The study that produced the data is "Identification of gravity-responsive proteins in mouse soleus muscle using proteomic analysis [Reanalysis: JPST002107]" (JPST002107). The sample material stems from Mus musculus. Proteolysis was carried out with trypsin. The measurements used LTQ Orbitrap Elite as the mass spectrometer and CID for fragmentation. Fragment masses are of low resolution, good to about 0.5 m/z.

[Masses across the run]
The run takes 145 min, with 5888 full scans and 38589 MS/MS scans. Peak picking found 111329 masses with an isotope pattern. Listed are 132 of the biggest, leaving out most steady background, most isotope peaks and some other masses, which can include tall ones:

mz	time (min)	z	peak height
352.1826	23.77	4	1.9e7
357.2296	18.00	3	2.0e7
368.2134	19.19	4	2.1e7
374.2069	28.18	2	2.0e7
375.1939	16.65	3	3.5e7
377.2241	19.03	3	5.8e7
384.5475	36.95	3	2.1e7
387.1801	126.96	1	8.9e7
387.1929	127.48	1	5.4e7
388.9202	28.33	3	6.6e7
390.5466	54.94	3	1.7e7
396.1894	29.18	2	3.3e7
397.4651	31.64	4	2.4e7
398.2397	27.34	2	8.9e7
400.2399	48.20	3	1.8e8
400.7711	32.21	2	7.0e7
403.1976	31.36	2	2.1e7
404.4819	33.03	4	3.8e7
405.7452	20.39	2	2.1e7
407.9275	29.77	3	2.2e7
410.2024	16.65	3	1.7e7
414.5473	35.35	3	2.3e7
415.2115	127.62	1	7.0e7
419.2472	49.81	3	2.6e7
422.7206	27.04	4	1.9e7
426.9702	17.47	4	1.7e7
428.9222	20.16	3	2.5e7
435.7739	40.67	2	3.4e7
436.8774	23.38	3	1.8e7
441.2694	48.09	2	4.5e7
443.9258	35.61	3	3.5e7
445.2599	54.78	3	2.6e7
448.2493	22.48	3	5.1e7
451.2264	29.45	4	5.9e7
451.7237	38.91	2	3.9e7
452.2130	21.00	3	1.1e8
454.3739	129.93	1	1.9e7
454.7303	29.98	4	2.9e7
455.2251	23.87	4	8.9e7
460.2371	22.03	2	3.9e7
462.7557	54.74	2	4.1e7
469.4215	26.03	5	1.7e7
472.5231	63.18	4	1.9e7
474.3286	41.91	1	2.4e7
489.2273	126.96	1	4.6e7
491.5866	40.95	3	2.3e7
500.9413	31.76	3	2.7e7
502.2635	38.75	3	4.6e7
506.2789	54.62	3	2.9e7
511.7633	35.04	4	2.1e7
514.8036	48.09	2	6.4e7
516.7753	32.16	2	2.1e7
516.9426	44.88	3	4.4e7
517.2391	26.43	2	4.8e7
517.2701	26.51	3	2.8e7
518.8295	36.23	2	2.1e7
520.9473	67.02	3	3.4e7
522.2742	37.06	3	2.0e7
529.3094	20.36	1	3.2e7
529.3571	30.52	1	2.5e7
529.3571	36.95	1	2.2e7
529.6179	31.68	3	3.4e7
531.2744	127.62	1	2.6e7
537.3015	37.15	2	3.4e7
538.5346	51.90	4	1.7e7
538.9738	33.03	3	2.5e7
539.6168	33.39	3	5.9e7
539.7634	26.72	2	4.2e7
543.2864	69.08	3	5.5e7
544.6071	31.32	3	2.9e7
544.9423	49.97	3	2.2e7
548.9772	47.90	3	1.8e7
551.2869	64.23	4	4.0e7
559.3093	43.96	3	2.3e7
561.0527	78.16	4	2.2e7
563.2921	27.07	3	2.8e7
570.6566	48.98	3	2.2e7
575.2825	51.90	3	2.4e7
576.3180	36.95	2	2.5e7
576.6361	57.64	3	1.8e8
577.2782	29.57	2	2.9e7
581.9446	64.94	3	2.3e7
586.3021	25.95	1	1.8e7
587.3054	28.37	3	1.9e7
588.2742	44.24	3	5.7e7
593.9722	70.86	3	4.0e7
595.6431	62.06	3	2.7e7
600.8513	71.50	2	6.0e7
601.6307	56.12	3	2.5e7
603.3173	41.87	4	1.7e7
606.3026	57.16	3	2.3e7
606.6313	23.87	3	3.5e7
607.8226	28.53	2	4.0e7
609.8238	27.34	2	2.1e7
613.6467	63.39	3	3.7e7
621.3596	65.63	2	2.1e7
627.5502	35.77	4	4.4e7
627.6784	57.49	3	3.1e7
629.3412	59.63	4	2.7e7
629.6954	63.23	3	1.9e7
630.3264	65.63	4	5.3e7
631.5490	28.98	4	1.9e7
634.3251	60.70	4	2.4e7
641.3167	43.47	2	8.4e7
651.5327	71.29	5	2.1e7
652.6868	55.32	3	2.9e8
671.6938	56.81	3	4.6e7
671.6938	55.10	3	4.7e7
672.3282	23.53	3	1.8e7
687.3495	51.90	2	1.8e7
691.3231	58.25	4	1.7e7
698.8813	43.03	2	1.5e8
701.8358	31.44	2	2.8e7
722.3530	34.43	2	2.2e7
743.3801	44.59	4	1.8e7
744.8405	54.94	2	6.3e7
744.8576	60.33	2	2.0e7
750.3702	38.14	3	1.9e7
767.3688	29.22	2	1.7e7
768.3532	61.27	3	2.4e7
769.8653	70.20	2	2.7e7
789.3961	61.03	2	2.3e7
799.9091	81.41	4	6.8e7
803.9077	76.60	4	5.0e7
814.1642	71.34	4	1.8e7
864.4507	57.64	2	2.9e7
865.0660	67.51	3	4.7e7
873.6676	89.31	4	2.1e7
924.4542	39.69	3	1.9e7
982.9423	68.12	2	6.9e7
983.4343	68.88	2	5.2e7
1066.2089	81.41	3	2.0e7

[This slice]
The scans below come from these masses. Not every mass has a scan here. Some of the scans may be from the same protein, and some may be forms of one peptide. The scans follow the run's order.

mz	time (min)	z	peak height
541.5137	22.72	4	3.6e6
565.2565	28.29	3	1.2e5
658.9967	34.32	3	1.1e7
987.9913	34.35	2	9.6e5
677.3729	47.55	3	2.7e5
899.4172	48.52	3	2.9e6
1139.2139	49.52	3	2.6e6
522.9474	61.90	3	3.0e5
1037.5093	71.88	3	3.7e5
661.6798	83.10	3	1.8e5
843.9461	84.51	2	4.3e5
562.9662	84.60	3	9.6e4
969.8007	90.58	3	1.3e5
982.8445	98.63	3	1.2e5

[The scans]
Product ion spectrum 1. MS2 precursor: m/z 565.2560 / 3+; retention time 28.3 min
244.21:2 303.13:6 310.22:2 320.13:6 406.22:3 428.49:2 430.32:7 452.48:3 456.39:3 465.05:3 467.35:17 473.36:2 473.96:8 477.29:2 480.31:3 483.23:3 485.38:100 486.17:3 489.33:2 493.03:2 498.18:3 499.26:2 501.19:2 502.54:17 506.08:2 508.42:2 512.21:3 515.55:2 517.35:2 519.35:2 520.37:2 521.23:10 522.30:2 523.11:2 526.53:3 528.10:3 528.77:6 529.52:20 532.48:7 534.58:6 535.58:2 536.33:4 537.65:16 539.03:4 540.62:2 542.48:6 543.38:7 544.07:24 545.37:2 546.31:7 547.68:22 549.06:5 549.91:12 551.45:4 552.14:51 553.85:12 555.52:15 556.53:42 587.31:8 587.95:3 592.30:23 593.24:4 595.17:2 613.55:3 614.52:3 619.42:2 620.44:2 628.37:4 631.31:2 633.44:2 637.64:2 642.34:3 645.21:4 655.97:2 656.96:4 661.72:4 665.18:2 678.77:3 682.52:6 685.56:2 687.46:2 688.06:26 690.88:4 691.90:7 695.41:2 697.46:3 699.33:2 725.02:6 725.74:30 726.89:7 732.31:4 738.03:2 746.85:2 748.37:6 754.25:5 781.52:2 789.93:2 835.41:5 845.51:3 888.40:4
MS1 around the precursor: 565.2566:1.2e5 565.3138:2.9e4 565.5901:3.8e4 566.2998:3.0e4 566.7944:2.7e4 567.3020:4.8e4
Interpretation: YRPPQGC(+57.02)SGVADC(+57.02)AR (0.99)
Protein: Pre-B-cell leukemia transcription factor-interacting protein 1 (Pbxip1, Q3TVI8)
Peak labels:
y3	406.22
y4	521.23
y5	592.30
y7	748.37
y8	835.41
y13++	688.06
b2	320.13
b5	642.34
b9++	502.54
b10++	552.14
y4 isotope	522.30
y5 isotope	593.24

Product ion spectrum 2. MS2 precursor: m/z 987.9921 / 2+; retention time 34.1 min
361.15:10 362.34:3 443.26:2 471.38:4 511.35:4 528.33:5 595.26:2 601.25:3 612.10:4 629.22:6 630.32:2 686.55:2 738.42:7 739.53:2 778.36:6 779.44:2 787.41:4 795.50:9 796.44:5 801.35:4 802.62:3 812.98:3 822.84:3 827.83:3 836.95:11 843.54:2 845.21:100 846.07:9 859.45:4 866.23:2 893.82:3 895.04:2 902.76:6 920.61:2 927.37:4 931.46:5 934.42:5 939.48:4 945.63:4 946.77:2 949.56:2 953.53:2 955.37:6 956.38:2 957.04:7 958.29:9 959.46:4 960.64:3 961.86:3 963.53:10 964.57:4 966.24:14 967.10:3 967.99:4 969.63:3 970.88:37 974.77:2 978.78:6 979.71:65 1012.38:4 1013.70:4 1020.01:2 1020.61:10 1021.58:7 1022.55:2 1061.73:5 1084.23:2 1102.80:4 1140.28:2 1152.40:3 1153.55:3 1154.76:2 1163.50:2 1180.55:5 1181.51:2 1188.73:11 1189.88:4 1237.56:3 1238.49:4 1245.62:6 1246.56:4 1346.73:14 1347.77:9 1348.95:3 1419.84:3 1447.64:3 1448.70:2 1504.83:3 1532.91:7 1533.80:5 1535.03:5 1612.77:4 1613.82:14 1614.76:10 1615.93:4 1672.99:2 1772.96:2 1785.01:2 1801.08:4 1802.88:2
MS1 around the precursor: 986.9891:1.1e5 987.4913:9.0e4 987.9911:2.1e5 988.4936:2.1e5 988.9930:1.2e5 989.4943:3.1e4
Interpretation: NGDRGETGPAGPAGPIGPAGAR (0.99)
Protein: Collagen alpha-1(I) chain (Col1a1, P11087)
Peak labels:
y5	471.38
y6	528.33
y8	738.42
y9	795.50
y11	963.53
y12	1020.61
y14	1188.73
y15	1245.62
y16	1346.73
y18	1532.91
y19++	845.21
b4	443.26
b6	629.22
b8	787.41
b10	955.37
b11	1012.38
b13	1180.55
b14	1237.56
b16	1447.64
b17	1504.83
b19++	836.95
y9-NH3	778.36
b13-NH3	1163.50
a6	601.25
a10	927.37
b6 isotope	630.32
y8 isotope	739.53
y9-NH3 isotope	779.44
y9 isotope	796.44
b10 isotope	956.38
y11 isotope	964.57
y12 isotope	1021.58
b13 isotope	1181.51
y14 isotope	1189.88
y15 isotope	1246.56
y16 isotope	1347.77
b16 isotope	1448.70
y18 isotope	1533.80

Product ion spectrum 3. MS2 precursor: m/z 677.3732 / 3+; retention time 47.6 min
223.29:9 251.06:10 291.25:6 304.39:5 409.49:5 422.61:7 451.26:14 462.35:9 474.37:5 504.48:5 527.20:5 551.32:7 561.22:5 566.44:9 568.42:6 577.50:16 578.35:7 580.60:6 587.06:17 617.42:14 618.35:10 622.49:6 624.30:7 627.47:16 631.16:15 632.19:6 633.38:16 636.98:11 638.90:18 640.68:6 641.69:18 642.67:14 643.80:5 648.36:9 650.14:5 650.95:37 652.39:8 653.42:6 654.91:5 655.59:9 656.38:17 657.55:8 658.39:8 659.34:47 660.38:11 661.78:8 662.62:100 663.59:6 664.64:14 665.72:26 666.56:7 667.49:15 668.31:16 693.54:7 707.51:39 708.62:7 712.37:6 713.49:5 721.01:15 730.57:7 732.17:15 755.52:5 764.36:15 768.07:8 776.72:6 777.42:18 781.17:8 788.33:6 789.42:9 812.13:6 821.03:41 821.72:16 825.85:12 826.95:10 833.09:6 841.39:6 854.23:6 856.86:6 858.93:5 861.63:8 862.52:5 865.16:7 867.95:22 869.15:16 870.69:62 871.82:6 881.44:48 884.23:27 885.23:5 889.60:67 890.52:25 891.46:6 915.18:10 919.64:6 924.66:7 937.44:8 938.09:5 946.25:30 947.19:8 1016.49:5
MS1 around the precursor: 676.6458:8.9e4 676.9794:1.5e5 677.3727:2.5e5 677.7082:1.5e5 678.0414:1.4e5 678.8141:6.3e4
Interpretation: LRNWHHGLSAQILNVK(+57.02)S (0.75); other (0.25)
Protein: Isoform 5 of LIM domain-binding protein 3 (Ldb3, Q9JKS4-5), if the peptide is right
Peak labels:
y2	291.25
y5	617.42
y6	730.57
y9	1016.49
y12++	662.62
y15++	881.44
b7++	451.26
b9++	551.32
b10++	587.06
b11++	650.95
b13++	764.36
b14++	821.03
b15++	870.69
b12++ or b5	707.51

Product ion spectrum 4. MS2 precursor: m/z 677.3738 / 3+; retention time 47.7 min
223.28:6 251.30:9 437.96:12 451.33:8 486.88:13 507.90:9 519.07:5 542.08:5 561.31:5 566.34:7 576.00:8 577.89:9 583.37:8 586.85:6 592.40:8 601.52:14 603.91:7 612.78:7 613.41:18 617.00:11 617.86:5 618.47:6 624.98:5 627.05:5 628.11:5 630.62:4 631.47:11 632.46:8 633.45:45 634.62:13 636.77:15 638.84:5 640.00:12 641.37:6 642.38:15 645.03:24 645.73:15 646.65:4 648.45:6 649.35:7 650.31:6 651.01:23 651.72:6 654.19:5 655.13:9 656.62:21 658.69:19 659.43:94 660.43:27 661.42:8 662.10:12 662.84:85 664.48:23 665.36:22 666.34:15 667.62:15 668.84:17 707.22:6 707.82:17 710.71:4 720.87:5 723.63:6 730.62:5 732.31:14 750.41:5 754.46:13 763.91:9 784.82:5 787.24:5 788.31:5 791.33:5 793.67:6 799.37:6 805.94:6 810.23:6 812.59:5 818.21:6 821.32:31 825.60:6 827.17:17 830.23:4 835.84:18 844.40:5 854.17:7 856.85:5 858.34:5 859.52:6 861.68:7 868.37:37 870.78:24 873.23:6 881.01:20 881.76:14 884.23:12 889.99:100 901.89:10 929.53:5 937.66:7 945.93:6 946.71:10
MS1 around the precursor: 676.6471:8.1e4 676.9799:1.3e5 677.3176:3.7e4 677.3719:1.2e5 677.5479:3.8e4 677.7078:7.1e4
Interpretation: LRNWHHGLSAQILNVK(+57.02)S (0.75); other (0.25)
Protein: Isoform 5 of LIM domain-binding protein 3 (Ldb3, Q9JKS4-5), if the peptide is right
Peak labels:
y8	929.53
y12++	662.84
y15++	881.01
y16+++	640.00
b6	844.40
b8++	507.90
b11++	651.01
b13++	763.91
b14++	821.32
b15++	870.78
b10-H2O++	577.89

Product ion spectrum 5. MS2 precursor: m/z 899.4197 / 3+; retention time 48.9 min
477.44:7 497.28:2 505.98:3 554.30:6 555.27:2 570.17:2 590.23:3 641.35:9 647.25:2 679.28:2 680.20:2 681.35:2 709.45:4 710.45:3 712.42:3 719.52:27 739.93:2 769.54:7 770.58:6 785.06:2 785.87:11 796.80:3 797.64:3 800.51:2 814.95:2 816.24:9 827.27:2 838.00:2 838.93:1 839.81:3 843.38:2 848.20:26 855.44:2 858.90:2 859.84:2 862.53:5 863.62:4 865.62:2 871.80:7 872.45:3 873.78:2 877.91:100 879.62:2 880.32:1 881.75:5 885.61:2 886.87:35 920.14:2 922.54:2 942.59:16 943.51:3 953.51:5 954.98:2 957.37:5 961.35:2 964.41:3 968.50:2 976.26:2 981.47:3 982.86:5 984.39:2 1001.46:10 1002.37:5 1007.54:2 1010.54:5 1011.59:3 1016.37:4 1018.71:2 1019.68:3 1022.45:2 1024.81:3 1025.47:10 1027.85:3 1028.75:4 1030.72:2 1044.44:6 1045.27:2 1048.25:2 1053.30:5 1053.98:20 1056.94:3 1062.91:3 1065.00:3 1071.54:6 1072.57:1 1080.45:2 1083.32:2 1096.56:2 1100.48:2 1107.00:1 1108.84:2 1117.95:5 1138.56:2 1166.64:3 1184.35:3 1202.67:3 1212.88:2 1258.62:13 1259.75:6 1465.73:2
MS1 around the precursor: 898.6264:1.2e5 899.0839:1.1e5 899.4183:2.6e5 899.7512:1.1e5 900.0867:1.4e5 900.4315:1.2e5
Interpretation: no confident match

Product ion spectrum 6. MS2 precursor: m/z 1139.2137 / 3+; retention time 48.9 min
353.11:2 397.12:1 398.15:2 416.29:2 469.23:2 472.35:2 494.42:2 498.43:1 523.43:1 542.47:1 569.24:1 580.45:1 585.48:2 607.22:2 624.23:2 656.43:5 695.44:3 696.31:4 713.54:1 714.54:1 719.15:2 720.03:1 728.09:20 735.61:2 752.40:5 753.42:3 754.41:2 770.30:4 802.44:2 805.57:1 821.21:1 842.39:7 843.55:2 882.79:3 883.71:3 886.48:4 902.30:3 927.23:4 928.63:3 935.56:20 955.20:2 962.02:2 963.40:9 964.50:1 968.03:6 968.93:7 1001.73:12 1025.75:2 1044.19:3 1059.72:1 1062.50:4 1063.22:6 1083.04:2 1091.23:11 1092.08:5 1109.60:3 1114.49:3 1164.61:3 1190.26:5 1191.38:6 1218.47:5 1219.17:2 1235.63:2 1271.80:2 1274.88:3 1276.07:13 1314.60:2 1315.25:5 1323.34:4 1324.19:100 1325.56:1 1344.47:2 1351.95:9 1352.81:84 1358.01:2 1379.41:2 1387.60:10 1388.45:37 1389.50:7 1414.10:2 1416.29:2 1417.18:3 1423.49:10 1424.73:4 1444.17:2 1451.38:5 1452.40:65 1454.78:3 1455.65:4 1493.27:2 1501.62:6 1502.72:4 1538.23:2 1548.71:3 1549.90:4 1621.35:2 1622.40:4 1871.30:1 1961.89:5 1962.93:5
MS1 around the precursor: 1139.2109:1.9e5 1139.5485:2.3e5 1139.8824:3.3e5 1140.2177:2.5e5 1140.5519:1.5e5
Interpretation: no confident match

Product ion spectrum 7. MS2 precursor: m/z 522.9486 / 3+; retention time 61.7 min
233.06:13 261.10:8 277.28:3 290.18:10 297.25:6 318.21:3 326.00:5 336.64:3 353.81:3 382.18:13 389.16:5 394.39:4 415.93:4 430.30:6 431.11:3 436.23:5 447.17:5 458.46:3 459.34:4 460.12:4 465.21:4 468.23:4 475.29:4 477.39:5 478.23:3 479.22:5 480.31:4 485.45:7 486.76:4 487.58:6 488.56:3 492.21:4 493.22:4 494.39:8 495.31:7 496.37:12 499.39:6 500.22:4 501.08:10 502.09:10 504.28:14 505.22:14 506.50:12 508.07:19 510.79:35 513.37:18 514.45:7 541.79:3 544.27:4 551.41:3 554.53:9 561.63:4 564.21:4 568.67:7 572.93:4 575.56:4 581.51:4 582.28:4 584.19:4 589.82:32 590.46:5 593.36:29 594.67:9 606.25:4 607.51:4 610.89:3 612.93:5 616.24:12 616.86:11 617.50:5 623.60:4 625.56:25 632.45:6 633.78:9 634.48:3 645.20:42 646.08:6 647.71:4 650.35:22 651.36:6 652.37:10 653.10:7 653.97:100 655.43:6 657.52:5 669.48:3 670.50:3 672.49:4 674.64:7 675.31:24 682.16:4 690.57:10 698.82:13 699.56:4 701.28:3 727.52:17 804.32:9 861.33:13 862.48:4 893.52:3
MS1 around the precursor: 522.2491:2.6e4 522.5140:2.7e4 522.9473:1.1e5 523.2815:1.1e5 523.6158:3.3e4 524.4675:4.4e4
Interpretation: unassigned

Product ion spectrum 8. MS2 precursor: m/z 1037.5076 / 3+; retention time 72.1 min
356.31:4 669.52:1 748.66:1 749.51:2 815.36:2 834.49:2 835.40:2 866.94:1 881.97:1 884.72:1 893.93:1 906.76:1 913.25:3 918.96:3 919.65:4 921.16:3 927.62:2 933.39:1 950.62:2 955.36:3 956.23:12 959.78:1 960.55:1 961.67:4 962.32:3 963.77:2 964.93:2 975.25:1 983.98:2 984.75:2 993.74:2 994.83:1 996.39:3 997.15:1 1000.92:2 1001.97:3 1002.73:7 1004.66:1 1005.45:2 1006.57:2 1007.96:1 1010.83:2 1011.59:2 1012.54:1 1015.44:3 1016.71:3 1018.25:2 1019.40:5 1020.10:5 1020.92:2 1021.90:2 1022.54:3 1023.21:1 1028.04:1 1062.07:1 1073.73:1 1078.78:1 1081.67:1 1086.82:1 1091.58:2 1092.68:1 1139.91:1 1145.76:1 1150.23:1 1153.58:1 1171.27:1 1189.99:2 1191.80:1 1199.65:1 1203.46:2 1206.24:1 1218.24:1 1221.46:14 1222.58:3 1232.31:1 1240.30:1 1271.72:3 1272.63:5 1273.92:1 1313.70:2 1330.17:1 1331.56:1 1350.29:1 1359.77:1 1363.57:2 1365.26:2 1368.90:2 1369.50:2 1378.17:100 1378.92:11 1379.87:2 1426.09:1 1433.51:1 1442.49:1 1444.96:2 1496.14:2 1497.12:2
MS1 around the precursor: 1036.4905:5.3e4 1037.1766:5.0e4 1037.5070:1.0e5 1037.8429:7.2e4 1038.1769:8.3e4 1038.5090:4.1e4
Interpretation: unidentified

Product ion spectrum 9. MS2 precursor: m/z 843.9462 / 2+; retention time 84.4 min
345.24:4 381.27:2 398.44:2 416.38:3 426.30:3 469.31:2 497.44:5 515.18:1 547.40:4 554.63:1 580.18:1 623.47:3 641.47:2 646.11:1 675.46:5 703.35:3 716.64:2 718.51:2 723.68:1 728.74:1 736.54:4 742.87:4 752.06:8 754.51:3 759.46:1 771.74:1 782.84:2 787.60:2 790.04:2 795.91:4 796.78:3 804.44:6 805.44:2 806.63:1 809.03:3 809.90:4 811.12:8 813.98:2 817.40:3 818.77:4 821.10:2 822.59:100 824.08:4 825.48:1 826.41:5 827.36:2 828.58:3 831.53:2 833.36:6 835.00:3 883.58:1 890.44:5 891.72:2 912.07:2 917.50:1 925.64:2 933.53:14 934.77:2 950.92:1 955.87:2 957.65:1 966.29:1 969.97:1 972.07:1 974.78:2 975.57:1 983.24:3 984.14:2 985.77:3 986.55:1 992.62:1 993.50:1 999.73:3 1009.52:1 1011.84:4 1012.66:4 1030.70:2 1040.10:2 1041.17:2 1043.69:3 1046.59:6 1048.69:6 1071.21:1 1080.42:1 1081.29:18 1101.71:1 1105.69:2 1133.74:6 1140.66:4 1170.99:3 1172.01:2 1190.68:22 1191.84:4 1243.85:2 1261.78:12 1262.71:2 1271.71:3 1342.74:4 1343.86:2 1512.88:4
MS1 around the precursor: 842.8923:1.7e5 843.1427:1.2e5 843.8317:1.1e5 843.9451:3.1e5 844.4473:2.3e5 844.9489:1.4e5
Interpretation: LAAGLAGSLEEQMAGLR (0.99)
Protein: Alpha-actinin-3 (Actn3, O88990)
Peak labels:
y3	345.24
y4	416.38
y5	547.40
y6	675.46
y7	804.44
y8	933.53
y9	1046.59
y10	1133.74
y11	1190.68
y12	1261.78
y15++	752.06
b5	426.30
b6	497.44
b8	641.47
b9	754.51
b11	1012.66
b12	1140.66
b13	1271.71
b14	1342.74
b16	1512.88
b8-H2O	623.47
b9-H2O	736.54
precursor-H2O++	835.00
y7 isotope	805.44
y11 isotope	1191.84
y12 isotope	1262.71
b14 isotope	1343.86

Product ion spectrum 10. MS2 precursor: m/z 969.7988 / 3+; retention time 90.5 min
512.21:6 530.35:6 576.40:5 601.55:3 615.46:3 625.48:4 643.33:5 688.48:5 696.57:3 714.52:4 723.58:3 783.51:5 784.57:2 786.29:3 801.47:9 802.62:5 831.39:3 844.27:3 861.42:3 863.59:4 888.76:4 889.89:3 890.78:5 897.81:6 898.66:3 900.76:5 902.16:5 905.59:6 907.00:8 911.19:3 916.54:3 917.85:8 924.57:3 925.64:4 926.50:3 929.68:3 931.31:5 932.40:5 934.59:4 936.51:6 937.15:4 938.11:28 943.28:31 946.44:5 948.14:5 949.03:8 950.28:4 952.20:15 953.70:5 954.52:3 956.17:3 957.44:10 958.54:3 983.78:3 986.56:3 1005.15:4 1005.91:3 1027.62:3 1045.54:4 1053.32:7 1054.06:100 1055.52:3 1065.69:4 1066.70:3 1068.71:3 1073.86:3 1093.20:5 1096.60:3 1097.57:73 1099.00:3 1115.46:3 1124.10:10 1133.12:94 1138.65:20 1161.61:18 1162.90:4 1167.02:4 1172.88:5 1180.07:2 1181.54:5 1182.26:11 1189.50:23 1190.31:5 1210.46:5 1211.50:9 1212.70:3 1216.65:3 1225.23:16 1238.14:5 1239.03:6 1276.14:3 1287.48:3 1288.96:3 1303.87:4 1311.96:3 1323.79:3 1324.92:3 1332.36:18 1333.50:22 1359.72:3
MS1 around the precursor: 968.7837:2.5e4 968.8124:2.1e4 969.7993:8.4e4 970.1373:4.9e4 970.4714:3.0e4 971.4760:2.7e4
Interpretation: SELEAIASPPAETHVFTVEDFDAFQ(+0.98)R (0.60); other (0.40)
Protein: Collagen alpha-1(XII) chain (Col12a1, Q60847), if the peptide is right
Peak labels:
y18++	1054.06
y19++	1097.57
y20++	1133.12
y21++	1189.50
y22++	1225.23
b5	530.35
b6	643.33
b8	801.47
y10-NH3	1211.50
y20-H2O++	1124.10
b8 isotope	802.62
y10-NH3 isotope	1212.70

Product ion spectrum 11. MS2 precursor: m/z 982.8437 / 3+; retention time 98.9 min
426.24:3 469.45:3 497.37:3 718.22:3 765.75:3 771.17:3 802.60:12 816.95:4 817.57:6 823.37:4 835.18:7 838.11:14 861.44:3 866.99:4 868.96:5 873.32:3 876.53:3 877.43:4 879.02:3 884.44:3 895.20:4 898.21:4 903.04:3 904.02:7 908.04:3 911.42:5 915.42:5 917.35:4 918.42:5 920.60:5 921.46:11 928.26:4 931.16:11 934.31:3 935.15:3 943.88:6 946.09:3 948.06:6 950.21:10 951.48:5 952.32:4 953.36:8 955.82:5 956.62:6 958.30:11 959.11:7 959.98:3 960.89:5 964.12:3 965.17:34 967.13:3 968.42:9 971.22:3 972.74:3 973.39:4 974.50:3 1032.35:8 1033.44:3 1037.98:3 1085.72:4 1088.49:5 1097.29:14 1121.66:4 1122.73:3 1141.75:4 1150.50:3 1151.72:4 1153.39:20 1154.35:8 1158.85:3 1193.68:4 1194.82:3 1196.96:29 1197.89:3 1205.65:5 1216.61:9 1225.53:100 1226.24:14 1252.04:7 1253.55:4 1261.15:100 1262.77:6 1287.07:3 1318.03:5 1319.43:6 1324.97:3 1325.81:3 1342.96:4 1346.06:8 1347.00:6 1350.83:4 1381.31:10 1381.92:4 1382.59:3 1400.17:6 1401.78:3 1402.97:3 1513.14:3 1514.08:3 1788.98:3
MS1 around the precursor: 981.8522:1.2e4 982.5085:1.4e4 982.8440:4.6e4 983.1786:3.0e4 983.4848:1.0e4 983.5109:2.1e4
Interpretation: LAAGLAGSLEEQMAGLRQQEQN(+0.98)IINYK (0.55); LAAGLAGSLEEQMAGLRQQEQNIIN(+0.98)YK (0.15); LAAGLAGSLEEQMAGLRQQEQ(+0.98)NIINYK (0.10); other (0.20)
These differ only in where the modification sits.
Protein: Alpha-actinin-3 (Actn3, O88990), if the peptide is right
Peak labels (top candidate):
y9	1150.50
y13++	802.60
y14++	838.11
y15++	904.02
y16++	968.42
y18++	1097.29
y19++	1153.39
y21++	1225.53
y22++	1261.15
y25+++	921.46
b5	426.24
b6	497.37
b23++	1205.65
y21-H2O++	1216.61
y20++ or b23-H2O++	1196.96

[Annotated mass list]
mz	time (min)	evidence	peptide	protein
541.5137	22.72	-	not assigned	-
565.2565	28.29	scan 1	YRPPQGC(+57.02)SGVADC(+57.02)AR	Pbxip1
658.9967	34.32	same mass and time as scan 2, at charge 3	NGDRGETGPAGPAGPIGPAGAR	Col1a1
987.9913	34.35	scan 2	NGDRGETGPAGPAGPIGPAGAR	Col1a1
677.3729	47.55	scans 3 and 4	LRNWHHGLSAQILNVK(+57.02)S (uncertain)	Ldb3, if the peptide is right
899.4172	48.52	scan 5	not assigned	-
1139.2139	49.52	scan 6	not assigned	-
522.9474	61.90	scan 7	not assigned	-
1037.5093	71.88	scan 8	not assigned	-
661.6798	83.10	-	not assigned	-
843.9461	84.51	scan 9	LAAGLAGSLEEQMAGLR	Actn3
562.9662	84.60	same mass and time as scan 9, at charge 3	LAAGLAGSLEEQMAGLR	Actn3
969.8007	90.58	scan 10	SELEAIASPPAETHVFTVEDFDAFQ(+0.98)R (uncertain)	Col12a1, if the peptide is right
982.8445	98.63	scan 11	LAAGLAGSLEEQMAGLRQQEQN(+0.98)IINYK (uncertain)	Actn3, if the peptide is right